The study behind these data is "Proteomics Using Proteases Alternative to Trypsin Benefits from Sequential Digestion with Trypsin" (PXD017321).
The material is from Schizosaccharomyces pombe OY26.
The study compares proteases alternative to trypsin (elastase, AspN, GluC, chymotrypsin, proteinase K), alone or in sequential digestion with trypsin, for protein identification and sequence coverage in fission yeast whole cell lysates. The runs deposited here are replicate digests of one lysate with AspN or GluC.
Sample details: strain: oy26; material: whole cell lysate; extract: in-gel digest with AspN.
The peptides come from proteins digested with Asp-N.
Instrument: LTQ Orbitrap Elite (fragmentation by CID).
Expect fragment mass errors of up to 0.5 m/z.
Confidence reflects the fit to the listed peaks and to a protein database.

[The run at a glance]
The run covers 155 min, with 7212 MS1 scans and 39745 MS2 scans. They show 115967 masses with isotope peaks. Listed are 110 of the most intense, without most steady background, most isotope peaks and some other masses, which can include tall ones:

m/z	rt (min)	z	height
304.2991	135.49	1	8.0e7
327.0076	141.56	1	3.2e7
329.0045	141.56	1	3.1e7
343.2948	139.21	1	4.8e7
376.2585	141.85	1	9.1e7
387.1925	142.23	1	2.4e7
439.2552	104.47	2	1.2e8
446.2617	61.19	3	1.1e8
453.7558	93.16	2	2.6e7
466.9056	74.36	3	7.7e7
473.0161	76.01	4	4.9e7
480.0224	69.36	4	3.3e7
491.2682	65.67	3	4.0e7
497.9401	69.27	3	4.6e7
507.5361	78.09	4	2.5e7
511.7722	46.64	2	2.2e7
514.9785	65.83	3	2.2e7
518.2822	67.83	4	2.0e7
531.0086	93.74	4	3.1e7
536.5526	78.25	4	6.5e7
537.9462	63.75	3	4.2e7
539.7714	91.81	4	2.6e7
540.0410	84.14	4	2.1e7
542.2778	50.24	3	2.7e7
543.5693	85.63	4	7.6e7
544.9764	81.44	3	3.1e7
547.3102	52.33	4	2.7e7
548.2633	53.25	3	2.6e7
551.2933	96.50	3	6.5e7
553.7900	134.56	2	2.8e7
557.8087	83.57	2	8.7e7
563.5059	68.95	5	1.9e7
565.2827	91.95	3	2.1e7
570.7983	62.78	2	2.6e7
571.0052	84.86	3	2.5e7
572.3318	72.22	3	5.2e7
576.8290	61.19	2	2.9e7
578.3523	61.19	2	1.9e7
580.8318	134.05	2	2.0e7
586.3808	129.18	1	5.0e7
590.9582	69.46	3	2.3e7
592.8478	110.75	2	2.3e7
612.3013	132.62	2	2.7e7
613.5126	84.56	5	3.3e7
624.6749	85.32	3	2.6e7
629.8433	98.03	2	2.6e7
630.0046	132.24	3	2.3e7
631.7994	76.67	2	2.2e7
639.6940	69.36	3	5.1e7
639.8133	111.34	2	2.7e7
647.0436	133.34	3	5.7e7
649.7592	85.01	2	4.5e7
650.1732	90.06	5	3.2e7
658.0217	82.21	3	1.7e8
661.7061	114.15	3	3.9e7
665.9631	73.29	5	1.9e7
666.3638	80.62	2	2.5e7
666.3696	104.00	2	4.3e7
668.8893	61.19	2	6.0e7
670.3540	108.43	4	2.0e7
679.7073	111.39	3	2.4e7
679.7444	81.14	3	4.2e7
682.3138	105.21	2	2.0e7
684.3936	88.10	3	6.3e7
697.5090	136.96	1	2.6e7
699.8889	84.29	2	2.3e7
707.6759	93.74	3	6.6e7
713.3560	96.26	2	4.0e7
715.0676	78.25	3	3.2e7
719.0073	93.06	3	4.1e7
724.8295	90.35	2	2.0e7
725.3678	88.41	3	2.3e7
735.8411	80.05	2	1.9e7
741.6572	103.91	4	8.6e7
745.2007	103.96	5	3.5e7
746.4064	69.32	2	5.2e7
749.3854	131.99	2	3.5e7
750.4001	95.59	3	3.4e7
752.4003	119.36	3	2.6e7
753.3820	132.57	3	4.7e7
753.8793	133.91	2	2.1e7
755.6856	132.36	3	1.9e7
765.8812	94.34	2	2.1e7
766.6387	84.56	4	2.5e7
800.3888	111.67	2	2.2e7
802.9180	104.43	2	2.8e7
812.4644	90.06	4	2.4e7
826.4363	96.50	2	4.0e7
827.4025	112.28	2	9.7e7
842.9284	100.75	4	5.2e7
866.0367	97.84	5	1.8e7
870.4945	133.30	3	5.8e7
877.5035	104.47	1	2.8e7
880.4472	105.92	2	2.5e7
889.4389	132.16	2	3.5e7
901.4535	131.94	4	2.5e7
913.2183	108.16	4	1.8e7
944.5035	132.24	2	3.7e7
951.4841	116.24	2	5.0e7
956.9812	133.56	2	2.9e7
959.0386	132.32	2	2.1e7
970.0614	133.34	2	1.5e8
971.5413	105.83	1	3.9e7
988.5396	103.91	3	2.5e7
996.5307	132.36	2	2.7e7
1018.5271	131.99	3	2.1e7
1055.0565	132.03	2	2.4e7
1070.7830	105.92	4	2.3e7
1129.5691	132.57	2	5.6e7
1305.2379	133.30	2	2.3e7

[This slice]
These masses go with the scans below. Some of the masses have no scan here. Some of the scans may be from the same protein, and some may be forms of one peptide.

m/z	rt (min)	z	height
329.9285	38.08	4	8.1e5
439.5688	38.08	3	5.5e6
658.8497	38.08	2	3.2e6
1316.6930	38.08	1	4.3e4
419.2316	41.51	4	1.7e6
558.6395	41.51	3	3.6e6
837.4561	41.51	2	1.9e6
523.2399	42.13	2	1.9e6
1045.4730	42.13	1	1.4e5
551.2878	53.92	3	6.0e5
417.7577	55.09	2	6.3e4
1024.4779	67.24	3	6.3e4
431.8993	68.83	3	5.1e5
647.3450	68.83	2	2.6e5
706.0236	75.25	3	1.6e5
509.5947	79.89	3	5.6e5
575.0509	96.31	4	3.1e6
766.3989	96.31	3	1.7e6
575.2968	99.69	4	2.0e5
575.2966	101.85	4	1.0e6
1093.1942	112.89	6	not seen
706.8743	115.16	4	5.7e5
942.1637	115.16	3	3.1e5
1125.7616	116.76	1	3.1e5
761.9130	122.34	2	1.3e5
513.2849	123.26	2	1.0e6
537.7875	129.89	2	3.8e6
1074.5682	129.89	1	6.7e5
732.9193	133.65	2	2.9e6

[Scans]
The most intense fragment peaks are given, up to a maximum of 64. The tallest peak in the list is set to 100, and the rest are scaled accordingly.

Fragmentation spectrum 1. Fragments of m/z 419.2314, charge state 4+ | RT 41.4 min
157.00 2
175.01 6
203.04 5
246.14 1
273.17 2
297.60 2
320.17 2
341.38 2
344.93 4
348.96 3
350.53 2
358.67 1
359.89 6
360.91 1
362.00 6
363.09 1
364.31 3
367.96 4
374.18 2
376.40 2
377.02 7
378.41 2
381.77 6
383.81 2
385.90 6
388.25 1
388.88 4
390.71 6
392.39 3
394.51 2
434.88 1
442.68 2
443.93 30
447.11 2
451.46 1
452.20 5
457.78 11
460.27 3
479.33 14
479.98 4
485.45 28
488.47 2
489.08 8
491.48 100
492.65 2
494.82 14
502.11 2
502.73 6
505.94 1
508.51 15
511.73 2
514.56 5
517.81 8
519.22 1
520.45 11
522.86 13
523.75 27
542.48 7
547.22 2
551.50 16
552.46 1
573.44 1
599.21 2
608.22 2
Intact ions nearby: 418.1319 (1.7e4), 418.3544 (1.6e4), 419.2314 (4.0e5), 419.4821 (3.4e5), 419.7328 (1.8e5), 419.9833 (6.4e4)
ID: DSTRIGSAGTVRRQAV
Conf.: 99%
Marked peaks: 491.48 y_14 3+, 443.93 y_8 2+, 523.75 b_11 2+, 551.50 y_11 2+, 479.33 y_9 2+, 522.86 y_10 2+, 520.45 y_15 3+, 457.78 y_13 3+, 175.01 a_2, 203.04 b_2, 460.27 b_4

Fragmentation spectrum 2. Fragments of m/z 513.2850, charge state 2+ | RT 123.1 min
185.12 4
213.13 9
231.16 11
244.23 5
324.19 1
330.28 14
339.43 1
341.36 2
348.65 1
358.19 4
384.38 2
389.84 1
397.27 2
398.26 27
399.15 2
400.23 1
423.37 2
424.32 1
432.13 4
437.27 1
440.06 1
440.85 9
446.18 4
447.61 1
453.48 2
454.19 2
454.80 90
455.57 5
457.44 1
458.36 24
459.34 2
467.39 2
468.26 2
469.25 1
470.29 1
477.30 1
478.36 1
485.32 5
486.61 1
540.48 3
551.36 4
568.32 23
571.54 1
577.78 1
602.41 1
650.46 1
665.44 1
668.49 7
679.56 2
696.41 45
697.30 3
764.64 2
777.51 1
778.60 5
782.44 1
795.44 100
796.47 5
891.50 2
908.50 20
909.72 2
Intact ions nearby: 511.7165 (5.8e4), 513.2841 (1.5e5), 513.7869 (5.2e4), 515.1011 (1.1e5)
ID: DQNPLQVLV
Conf.: 99%
Marked peaks: 795.44 b_7, 696.41 b_6, 458.36 y_4, 568.32 b_5, 908.50 b_8, 330.28 y_3, 231.16 y_2, 213.13 y_2-H2O, 668.49 y_6, 244.23 b_2, 796.47 b_7 iso1, 358.19 b_3, 551.36 b_5-NH3, 697.30 b_6 iso1, 891.50 b_8-NH3, 459.34 y_4 iso1

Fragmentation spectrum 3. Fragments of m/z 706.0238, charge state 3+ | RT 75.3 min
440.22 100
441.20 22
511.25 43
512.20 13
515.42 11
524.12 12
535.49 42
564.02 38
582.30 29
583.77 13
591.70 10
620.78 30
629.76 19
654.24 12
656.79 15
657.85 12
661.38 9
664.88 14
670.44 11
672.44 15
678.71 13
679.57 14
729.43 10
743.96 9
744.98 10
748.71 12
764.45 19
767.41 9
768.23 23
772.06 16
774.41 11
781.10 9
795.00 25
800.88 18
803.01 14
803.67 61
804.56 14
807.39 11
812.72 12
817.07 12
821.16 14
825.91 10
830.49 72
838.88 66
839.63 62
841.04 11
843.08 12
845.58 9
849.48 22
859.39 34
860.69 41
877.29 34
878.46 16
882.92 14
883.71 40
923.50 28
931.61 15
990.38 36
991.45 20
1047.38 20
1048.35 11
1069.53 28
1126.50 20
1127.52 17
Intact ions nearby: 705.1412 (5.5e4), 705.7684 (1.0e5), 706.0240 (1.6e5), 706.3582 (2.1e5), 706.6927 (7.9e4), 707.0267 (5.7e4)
ID: DHPSTNGPAIGPLYNAAPAPR
Conf.: 90%
Marked peaks: 440.22 y_4, 838.88 b_17 2+, 803.67 b_16 2+, 511.25 y_5, 535.49 y_10 2+, 883.71 y_18 2+, 564.02 y_11 2+, 990.38 b_10, 859.39 y_8, 877.29 b_9, 620.78 y_12 2+, 582.30 y_6, 1069.53 y_10, 441.20 y_4 iso1, 1126.50 y_11 or b_12-H2O, 1047.38 b_11, 991.45 b_10 iso1, 629.76 b_13 2+, 878.46 b_9 iso1, 512.20 y_5 iso1, 524.12 b_11 2+, 1048.35 b_11 iso1

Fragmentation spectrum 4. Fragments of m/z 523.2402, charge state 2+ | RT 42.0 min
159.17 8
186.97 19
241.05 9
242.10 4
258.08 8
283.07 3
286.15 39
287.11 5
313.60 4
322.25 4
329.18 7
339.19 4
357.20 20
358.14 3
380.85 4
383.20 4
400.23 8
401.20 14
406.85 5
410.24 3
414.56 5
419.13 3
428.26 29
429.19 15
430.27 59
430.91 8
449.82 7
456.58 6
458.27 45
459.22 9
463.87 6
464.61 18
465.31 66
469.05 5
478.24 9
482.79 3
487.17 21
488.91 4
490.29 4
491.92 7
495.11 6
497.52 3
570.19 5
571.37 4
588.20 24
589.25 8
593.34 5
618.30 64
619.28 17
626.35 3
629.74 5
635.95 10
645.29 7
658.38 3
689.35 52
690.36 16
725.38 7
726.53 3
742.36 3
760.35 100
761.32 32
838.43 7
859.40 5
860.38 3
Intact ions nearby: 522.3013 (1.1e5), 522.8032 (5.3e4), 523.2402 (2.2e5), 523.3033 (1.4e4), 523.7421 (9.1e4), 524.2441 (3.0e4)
ID: DAVAAC[+57.0215]GPRE
Conf.: 99%
Marked peaks: 760.35 y_7, 618.30 y_5, 430.27 y_8 2+, 689.35 y_6, 458.27 y_4, 286.15 b_3, 761.32 y_7 iso1, 428.26 b_5, 588.20 b_6, 357.20 b_4, 186.97 b_2, 619.28 y_5 iso1, 690.36 y_6 iso1, 401.20 y_3, 459.22 y_4 iso1, 258.08 a_3, 159.17 a_2, 400.23 a_5, 589.25 b_6 iso1, 645.29 b_7, 329.18 a_4, 859.40 y_8, 570.19 b_6-H2O, 383.20 y_3-H2O, 339.19 b_4-H2O, 860.38 y_8 iso1, 358.14 b_4 iso1, 410.24 b_5-H2O

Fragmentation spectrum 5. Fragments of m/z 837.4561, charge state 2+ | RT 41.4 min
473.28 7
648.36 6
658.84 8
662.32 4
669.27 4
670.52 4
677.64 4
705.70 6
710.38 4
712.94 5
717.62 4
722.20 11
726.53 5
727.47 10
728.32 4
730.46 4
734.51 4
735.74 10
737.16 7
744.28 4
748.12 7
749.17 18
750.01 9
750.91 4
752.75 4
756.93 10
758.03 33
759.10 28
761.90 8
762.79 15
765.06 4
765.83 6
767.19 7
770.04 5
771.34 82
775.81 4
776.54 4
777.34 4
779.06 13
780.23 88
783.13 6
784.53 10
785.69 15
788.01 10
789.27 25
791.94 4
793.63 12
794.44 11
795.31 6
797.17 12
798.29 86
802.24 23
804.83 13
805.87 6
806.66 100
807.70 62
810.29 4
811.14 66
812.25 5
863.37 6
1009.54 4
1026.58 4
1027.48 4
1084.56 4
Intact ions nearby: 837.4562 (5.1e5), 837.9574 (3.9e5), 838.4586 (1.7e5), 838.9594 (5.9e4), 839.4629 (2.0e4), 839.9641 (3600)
ID: DSTRIGSAGTVRRQAV
Conf.: 90%
Marked peaks: 780.23 y_15 2+, 771.34 b_8-NH3 or y_15-H2O 2+, 779.06 b_15 2+, 473.28 y_4, 1084.56 y_11-NH3, 1026.58 y_10-H2O

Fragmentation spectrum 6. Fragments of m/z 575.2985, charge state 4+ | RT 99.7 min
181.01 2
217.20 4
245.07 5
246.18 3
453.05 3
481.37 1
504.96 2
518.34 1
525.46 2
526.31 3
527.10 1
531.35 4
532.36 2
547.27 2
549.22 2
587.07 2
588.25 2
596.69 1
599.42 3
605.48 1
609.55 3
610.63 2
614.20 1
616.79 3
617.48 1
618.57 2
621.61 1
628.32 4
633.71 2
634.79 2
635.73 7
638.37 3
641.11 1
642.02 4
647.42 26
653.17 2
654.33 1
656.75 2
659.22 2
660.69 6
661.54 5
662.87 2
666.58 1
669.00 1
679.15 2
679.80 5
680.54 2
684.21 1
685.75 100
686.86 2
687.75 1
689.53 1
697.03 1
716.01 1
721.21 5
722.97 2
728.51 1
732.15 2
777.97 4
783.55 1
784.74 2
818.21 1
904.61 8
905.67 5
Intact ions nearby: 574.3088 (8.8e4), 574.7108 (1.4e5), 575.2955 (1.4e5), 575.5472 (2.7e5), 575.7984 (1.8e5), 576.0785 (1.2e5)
ID: DEN[+0.9840]GSIKLFNKFPFEGVEVK
Conf.: 75%
Other candidates: DENGSIKLFN[+0.9840]KFPFEGVEVK (5%)
Same sequence; the site is what is uncertain.
Marked peaks under the best match: 685.75 y_18 3+, 647.42 y_11 2+ or y_17 3+, 245.07 b_2, 721.21 y_12 2+, 217.20 a_2, 531.35 y_5, 526.31 y_9 2+, 532.36 y_5 iso1

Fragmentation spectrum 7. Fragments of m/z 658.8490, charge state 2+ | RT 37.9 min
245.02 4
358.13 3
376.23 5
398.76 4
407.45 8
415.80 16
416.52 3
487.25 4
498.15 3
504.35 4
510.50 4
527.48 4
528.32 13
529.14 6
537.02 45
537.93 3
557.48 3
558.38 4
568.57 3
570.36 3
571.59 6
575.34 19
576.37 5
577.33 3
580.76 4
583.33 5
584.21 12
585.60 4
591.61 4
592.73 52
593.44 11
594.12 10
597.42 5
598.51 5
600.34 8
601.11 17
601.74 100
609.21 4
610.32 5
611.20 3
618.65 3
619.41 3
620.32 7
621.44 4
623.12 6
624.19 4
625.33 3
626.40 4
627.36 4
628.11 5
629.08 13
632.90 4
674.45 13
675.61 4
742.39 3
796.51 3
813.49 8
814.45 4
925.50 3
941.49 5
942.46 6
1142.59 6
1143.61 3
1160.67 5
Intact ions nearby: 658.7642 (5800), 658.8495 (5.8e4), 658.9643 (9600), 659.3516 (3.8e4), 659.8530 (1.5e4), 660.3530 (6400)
ID: DELERVAKSNR
Conf.: 99%
Marked peaks: 601.74 y_10 2+, 537.02 y_9 2+, 575.34 y_5, 415.80 y_7 2+, 674.45 y_6, 1142.59 b_10, 376.23 y_3, 941.49 b_8, 576.37 y_5 iso1, 504.35 y_4, 626.40 b_5-NH3, 675.61 y_6 iso1, 558.38 y_5-NH3, 245.02 b_2, 742.39 b_6, 1143.61 b_10 iso1

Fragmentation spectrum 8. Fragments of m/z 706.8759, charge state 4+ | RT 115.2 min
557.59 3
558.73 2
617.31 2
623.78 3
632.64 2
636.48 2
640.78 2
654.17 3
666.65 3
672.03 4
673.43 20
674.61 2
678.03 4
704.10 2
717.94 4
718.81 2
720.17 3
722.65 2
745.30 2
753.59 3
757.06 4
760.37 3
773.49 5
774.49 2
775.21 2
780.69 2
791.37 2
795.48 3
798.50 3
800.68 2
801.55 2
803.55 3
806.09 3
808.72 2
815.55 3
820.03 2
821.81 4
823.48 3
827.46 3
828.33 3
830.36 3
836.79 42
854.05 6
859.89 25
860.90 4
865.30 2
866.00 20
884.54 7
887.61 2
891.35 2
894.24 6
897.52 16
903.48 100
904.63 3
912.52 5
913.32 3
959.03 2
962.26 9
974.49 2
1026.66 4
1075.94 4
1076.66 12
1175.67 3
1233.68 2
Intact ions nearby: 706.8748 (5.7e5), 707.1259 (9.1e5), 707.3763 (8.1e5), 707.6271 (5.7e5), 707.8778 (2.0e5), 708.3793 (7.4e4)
ID: DENGSIKLFNKFPFEGVEVKDISLV
Conf.: 99%
Marked peaks: 903.48 b_24 3+ or b_16-H2O 2+, 836.79 b_22 3+, 859.89 b_23-NH3 3+ or b_23-H2O 3+, 897.52 b_24-H2O 3+ or b_24-NH3 3+, 962.26 b_17 2+, 854.05 y_15 2+, 912.52 b_16 2+, 773.49 y_7, 1026.66 b_18 2+, 774.49 y_7 iso1

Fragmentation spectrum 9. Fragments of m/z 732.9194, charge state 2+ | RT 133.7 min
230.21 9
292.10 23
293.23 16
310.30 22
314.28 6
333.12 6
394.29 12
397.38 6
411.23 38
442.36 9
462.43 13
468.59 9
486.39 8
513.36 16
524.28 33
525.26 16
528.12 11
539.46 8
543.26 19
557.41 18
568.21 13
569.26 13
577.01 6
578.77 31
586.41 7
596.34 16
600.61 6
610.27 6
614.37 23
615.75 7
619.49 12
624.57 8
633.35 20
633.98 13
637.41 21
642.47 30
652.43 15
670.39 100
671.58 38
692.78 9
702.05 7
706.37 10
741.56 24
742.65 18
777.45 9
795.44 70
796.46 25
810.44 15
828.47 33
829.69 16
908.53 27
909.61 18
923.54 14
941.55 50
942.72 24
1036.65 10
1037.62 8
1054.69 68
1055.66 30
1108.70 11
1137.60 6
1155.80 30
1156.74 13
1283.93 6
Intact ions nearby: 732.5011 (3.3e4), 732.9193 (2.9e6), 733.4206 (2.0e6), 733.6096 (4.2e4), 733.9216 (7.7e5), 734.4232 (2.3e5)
ID: DLKSLIASLLTQY
Conf.: 99%
Marked peaks: 670.39 b_6, 795.44 y_7, 1054.69 b_10, 941.55 b_9, 411.23 y_3, 671.58 b_6 iso1, 828.47 b_8, 524.28 y_4, 642.47 b_12 2+ or a_6, 1055.66 b_10 iso1, 1155.80 b_11, 908.53 y_8, 796.46 y_7 iso1, 942.72 b_9 iso1, 741.56 b_7, 292.10 y_2-H2O, 310.30 y_2, 637.41 y_5, 557.41 b_5, 909.61 y_8 iso1, 810.44 b_8-H2O, 652.43 b_6-H2O, 923.54 b_9-H2O, 1156.74 b_11 iso1, 394.29 y_3-NH3, 1108.70 y_10, 1036.65 b_10-H2O, 706.37 y_6-H2O, 777.45 y_7-H2O, 539.46 b_5-H2O, 1137.60 b_11-H2O, 1283.93 b_12

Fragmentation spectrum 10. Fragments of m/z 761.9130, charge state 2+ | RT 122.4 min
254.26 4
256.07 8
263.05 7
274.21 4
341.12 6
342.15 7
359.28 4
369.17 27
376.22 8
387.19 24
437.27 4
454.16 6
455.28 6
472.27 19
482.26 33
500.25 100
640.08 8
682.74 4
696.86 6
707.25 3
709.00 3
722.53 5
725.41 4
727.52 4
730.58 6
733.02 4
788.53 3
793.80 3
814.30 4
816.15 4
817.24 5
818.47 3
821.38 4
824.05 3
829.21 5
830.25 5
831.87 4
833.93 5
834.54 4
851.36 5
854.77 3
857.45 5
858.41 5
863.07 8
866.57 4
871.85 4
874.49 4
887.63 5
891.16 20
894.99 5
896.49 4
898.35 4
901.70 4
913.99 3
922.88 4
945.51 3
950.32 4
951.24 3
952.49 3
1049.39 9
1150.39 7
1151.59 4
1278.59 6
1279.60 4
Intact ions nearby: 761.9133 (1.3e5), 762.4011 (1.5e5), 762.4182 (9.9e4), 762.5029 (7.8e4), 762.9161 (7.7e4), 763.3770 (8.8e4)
ID: DGIYQEMIVTKLL
Conf.: 60%
Marked peaks: 1049.39 b_9, 640.08 b_11 2+, 1150.39 b_10, 1278.59 b_11, 950.32 b_8, 1279.60 b_11 iso1, 1151.59 b_10 iso1, 951.24 b_8 iso1

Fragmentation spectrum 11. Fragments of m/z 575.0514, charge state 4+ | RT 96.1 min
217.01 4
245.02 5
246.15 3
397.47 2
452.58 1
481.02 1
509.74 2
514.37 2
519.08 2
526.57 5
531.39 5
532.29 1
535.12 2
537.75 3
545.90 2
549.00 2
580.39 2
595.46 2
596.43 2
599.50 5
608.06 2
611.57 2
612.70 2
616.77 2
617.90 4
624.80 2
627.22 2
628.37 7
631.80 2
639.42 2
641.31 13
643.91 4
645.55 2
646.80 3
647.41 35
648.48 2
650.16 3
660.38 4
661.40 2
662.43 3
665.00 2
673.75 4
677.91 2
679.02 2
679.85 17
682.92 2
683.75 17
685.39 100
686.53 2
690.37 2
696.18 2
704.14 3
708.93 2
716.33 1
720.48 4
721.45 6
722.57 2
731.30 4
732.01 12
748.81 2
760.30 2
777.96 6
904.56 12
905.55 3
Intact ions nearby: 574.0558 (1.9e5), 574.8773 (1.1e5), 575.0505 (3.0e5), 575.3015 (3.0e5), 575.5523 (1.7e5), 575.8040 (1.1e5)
ID: DENGSIKLFNKFPFEGVEVK
Conf.: 99%
Marked peaks: 685.39 y_18 3+, 647.41 y_11 2+, 641.31 y_17-H2O 3+, 904.56 y_8, 245.02 b_2, 531.39 y_5, 217.01 a_2, 660.38 y_6, 905.55 y_8 iso1, 661.40 y_6 iso1, 532.29 y_5 iso1

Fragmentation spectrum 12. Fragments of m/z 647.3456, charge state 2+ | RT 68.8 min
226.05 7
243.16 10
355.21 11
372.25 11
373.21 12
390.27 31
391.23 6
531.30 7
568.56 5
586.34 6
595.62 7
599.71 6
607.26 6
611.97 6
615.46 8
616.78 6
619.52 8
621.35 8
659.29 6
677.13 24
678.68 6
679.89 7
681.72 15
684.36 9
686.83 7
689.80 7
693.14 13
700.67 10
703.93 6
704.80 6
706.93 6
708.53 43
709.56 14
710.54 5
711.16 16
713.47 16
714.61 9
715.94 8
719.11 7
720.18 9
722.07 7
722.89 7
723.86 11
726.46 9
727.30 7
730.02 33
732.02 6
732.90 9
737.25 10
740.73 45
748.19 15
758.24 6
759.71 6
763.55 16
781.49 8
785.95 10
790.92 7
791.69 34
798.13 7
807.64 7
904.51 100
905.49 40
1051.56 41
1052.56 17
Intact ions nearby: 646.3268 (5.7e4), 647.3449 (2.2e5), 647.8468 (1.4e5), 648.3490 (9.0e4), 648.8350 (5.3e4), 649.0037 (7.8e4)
ID: NKFPFEGVEVK
Conf.: 90%
Marked peaks: 904.51 y_8, 1051.56 y_9, 905.49 y_8 iso1, 390.27 b_3, 1052.56 y_9 iso1, 763.55 b_6, 373.21 b_3-NH3, 372.25 b_3-H2O, 243.16 b_2, 226.05 b_2-NH3, 531.30 y_5, 391.23 b_3 iso1

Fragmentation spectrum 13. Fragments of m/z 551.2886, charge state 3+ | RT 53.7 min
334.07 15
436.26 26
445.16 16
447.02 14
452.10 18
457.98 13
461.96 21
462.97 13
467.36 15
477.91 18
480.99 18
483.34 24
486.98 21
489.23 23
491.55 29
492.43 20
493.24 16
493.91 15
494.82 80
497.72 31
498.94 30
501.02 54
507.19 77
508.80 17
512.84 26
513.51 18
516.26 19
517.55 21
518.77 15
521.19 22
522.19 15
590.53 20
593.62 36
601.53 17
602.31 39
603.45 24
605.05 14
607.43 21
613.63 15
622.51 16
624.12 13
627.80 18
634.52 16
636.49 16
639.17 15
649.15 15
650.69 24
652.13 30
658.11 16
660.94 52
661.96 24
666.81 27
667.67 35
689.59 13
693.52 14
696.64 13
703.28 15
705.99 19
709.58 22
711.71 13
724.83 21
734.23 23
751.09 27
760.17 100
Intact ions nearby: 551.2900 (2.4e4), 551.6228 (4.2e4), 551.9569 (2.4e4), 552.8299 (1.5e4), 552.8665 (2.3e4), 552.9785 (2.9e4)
ID: DAFIKKLDKSSSPTD
Conf.: 95%
Marked peaks: 760.17 b_14 2+, 660.94 b_12 2+, 709.58 b_13 2+, 334.07 b_3

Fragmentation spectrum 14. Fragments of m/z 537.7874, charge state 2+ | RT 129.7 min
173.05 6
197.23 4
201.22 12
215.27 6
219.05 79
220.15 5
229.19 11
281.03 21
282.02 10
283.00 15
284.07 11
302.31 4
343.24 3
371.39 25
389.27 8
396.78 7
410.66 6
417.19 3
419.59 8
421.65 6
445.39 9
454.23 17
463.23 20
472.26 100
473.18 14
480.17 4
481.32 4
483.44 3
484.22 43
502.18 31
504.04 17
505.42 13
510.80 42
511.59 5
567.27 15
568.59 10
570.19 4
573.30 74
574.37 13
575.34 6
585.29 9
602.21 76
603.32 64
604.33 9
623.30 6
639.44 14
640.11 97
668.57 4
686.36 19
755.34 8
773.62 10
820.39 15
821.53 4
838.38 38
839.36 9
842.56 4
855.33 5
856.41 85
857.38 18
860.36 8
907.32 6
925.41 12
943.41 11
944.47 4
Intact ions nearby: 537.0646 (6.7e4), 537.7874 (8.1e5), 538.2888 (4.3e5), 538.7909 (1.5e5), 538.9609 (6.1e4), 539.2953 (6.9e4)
ID: [+42.0106]-ATSSLTPGVSL
Conf.: 99%
Marked peaks: 472.26 y_5, 856.41 b_9, 219.05 y_2, 573.30 y_6, 484.22 b_5-H2O, 838.38 b_9-H2O, 502.18 b_5, 686.36 y_7, 857.38 b_9 iso1, 454.23 y_5-H2O, 473.18 y_5 iso1, 574.37 y_6 iso1, 925.41 b_10-H2O, 943.41 b_10, 585.29 b_6-H2O, 839.36 b_9-H2O iso1, 389.27 b_4, 860.36 y_9, 842.56 y_9-H2O, 944.47 b_10 iso1

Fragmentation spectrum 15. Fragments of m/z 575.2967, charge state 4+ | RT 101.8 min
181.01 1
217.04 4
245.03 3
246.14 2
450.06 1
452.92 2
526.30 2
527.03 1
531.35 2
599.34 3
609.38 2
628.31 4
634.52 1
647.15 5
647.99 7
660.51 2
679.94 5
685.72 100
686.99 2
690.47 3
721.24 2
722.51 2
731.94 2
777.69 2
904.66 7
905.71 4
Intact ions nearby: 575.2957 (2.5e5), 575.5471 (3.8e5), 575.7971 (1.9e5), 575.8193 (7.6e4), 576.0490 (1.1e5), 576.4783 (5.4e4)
Relative to scan 11, the neutral mass is about 0.98 Da heavier. Recurring here: that scan's b_2, y_5 and y_18 3+.
ID: DEN[+0.9840]GSIKLFNKFPFEGVEVK
Conf.: 75%
Other candidates: DENGSIKLFN[+0.9840]KFPFEGVEVK (20%)
Same sequence; the site is what is uncertain.
Marked peaks under the best match: 685.72 y_18 3+, 628.31 y_16 3+, 217.04 a_2, 245.03 b_2, 452.92 y_8 2+, 721.24 y_12 2+, 531.35 y_5, 526.30 y_9 2+

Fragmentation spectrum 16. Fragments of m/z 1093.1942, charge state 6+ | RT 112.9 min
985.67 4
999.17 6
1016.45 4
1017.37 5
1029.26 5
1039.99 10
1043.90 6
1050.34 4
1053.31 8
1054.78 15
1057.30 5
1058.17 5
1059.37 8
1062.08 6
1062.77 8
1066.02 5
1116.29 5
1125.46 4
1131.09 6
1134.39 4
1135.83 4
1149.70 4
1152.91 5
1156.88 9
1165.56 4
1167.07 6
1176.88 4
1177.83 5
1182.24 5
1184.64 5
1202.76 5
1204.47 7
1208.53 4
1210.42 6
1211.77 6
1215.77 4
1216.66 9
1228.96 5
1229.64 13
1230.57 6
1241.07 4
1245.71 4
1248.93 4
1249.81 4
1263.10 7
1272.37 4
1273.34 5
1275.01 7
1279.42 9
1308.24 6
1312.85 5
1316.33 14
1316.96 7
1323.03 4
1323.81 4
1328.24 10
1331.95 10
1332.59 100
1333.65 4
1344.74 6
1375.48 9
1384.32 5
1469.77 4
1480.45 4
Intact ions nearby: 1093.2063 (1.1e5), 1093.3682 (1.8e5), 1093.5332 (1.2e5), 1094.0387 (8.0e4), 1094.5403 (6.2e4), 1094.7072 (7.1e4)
ID: no reliable match

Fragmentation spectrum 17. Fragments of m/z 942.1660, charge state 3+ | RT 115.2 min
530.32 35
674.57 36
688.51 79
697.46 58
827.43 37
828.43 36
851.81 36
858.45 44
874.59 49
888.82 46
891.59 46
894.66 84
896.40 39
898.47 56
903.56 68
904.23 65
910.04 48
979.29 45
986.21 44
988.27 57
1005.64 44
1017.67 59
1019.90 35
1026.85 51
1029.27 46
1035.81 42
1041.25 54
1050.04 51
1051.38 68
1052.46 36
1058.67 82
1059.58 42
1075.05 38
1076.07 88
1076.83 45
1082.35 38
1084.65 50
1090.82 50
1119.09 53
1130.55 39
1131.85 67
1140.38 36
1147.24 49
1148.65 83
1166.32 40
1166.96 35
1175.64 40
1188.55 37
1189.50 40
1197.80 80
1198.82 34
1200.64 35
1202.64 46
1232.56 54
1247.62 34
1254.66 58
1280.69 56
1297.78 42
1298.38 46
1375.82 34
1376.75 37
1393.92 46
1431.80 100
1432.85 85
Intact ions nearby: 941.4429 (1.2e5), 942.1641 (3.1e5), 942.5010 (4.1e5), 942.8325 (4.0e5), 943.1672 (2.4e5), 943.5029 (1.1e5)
ID: DENGSIKLFNKFPFEGVEVKDISLV
Conf.: 90%
Marked peaks: 1431.80 y_13, 1076.07 b_19 2+, 1432.85 y_13 iso1, 1058.67 y_10, 1197.80 b_21 2+, 697.46 b_12 2+, 1041.25 y_18 2+, 1026.85 b_18 2+, 1297.78 b_23 2+, 1059.58 y_10 iso1, 674.57 y_6, 1140.38 b_20 2+

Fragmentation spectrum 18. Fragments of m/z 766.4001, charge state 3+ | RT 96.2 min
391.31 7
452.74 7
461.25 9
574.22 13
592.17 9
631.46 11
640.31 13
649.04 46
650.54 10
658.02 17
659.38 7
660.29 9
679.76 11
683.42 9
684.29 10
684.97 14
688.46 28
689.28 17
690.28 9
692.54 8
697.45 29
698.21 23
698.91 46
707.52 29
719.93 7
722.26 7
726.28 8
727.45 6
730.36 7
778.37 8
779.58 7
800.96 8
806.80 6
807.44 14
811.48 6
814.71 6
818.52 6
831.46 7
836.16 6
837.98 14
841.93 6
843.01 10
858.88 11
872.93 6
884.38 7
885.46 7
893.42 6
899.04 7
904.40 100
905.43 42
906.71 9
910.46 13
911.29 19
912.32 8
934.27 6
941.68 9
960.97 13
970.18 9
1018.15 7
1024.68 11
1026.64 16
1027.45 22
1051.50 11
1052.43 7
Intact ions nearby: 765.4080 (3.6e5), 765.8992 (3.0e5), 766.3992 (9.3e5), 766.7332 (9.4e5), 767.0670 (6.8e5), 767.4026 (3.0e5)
Compared with scan 17, the neutral mass is about 527.30 Da lighter. Recurring here: scan 17's b_12 2+ and b_18 2+. Shifted by that mass: scan 17's y_13 to 904.40 (y_8 here).
ID: DENGSIKLFNKFPFEGVEVK
Conf.: 99%
Marked peaks: 904.40 y_8, 905.43 y_8 iso1, 697.45 b_12 2+, 688.46 b_12-H2O 2+, 1027.45 y_18 2+, 1026.64 b_18 2+, 807.44 y_7, 684.97 b_18 3+ or y_18 3+, 1051.50 y_9, 970.18 y_17 2+, 660.29 y_6, 941.68 y_16 2+, 726.28 b_7-H2O, 1052.43 y_9 iso1, 452.74 y_8 2+

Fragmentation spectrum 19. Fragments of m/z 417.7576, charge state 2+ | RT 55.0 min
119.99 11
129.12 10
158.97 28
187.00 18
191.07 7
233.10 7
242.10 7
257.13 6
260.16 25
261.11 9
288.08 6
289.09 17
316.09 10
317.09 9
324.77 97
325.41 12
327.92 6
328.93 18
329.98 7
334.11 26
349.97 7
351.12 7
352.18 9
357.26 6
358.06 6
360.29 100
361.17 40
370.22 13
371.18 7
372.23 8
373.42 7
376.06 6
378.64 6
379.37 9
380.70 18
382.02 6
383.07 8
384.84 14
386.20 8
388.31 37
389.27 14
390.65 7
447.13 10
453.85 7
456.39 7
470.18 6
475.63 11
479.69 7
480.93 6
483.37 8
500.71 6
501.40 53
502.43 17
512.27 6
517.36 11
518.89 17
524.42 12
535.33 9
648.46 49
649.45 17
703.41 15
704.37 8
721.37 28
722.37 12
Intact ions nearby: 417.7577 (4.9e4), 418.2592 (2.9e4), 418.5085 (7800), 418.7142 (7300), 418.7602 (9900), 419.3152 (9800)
ID: DAFIKKL
Conf.: 98%
Marked peaks: 360.29 y_6 2+, 324.77 y_5 2+, 501.40 y_4, 648.46 y_5, 388.31 y_3, 334.11 b_3, 260.16 y_2, 187.00 b_2, 502.43 y_4 iso1, 649.45 y_5 iso1, 703.41 b_6, 389.27 y_3 iso1, 370.22 y_3-H2O, 119.99 imm. F, 316.09 b_3-H2O, 447.13 b_4, 704.37 b_6 iso1, 483.37 y_4-H2O

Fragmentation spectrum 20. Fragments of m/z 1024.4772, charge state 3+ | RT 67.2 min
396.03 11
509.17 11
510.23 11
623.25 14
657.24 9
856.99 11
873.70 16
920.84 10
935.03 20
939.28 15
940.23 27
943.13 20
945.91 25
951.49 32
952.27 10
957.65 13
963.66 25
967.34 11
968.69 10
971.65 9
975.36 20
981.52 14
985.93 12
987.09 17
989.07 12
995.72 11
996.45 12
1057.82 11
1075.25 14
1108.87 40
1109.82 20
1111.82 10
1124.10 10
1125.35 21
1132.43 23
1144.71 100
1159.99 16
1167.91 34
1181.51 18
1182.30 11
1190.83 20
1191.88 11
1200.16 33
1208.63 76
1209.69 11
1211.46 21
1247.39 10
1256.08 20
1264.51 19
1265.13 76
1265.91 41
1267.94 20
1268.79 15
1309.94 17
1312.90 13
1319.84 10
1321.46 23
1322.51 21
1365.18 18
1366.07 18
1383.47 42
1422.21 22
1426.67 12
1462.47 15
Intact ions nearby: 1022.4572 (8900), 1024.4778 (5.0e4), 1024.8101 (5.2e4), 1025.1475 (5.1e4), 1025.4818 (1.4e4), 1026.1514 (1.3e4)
ID: DNNSLLQATTESAKSNSKTSANASNTQSAM
Conf.: 90%
Marked peaks: 1108.87 y_22 2+, 1167.91 b_23 2+, 951.49 b_28 3+, 1132.43 b_22 2+, 1321.46 y_26 2+, 1211.46 b_24 2+, 943.13 y_19 2+, 1264.51 y_25 2+, 987.09 b_19-H2O 2+, 1075.25 b_21 2+, 957.65 b_9, 996.45 b_19 2+, 657.24 b_6

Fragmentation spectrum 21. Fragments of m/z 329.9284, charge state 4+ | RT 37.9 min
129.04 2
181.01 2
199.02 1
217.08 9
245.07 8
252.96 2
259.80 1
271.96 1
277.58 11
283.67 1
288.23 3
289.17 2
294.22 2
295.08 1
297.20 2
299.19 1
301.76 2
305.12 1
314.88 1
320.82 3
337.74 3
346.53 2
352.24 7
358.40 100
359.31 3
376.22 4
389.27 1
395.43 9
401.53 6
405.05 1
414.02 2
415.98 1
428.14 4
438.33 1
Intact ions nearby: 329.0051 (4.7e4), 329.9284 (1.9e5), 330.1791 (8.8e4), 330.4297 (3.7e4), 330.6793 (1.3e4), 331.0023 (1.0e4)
ID: DELERVAKSNR
Conf.: 99%
Marked peaks: 358.40 y_9 3+ or b_3, 277.58 y_7 3+, 395.43 y_10-H2O 3+, 217.08 a_2, 245.07 b_2, 376.22 y_3, 337.74 y_6 2+, 288.23 y_5 2+

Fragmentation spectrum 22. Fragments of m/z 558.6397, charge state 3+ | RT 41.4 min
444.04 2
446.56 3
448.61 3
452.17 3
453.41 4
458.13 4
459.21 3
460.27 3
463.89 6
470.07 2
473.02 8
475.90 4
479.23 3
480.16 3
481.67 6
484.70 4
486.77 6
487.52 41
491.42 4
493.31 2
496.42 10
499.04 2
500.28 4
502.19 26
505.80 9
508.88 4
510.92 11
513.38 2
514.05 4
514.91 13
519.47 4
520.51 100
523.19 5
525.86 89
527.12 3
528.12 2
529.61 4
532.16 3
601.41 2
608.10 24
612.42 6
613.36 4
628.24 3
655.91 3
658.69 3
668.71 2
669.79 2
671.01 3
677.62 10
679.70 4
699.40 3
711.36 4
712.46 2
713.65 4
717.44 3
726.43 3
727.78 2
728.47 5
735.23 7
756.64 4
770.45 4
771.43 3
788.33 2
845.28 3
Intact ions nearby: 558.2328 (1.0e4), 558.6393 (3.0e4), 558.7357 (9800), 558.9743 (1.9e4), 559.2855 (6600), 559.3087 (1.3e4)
ID: DSTRIGSAGTVRRQAV
Conf.: 99%
Marked peaks: 520.51 y_15 3+, 608.10 y_12 2+, 728.47 y_6, 460.27 b_4, 717.44 b_7, 788.33 b_8

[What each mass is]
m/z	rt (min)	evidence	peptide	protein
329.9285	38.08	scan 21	DELERVAKSNR	rps5 (or a close relative)
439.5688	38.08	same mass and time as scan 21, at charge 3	DELERVAKSNR	rps5 (or a close relative)
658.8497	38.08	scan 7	DELERVAKSNR	rps5 (or a close relative)
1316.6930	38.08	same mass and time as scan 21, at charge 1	DELERVAKSNR	rps5 (or a close relative)
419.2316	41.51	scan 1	DSTRIGSAGTVRRQAV	rps5 (or a close relative)
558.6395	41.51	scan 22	DSTRIGSAGTVRRQAV	rps5 (or a close relative)
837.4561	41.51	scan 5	DSTRIGSAGTVRRQAV	rps5 (or a close relative)
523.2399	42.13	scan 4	DAVAAC[+57.0215]GPRE	rps5 (or a close relative)
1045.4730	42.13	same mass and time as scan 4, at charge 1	DAVAAC[+57.0215]GPRE	rps5 (or a close relative)
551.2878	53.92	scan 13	DAFIKKLDKSSSPTD	SPAP27G11.02
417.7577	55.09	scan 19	DAFIKKL	SPAP27G11.02
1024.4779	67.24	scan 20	DNNSLLQATTESAKSNSKTSANASNTQSAM	SPBC25H2.16c
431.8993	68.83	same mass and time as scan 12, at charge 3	NKFPFEGVEVK	rps5 (or a close relative)
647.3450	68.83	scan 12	NKFPFEGVEVK	rps5 (or a close relative)
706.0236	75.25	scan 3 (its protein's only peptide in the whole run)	DHPSTNGPAIGPLYNAAPAPR	SPBC1604.03c (rests on one peptide)
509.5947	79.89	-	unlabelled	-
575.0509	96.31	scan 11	DENGSIKLFNKFPFEGVEVK	rps5
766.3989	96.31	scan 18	DENGSIKLFNKFPFEGVEVK	rps5
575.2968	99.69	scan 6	DEN[+0.9840]GSIKLFNKFPFEGVEVK (site uncertain)	rps5
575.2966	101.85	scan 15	DEN[+0.9840]GSIKLFNKFPFEGVEVK (site uncertain)	rps5
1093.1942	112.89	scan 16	unlabelled	-
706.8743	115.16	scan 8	DENGSIKLFNKFPFEGVEVKDISLV	rps5
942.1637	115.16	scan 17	DENGSIKLFNKFPFEGVEVKDISLV	rps5
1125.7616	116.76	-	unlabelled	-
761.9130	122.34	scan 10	DGIYQEMIVTKLL (uncertain)	SPBC25H2.16c, if the peptide is right
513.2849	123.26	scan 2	DQNPLQVLV	rps5 (or a close relative)
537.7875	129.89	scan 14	[+42.0106]-ATSSLTPGVSL	rps5
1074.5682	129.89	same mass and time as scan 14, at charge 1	[+42.0106]-ATSSLTPGVSL	rps5
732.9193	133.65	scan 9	DLKSLIASLLTQY	SPBC25H2.16c

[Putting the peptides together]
- Scans 1, 2, 4, 5, 6, 7, 8, 11, 12, 14, 15, 17, 18, 21 and 22: 8 peptides of Small ribosomal subunit protein uS7A (rps5, O14277). These scans cover residues 2-37, 104-138 and 193-203 of its 203 residues. 5 of the peptides could also come from a close relative.
- Scans 9 and 20: 2 peptides of Probable ADP-ribosylation factor-binding protein C25H2.16c (SPBC25H2.16c, P87157). These scans cover residues 288-300 and 317-346 of its 533 residues. Scan 10 may belong here too.
- Scans 13 and 19: 2 peptides of TPR repeat-containing protein P27G11.02 (SPAP27G11.02, Q9P7N6). These scans cover residues 342-356 of its 356 residues.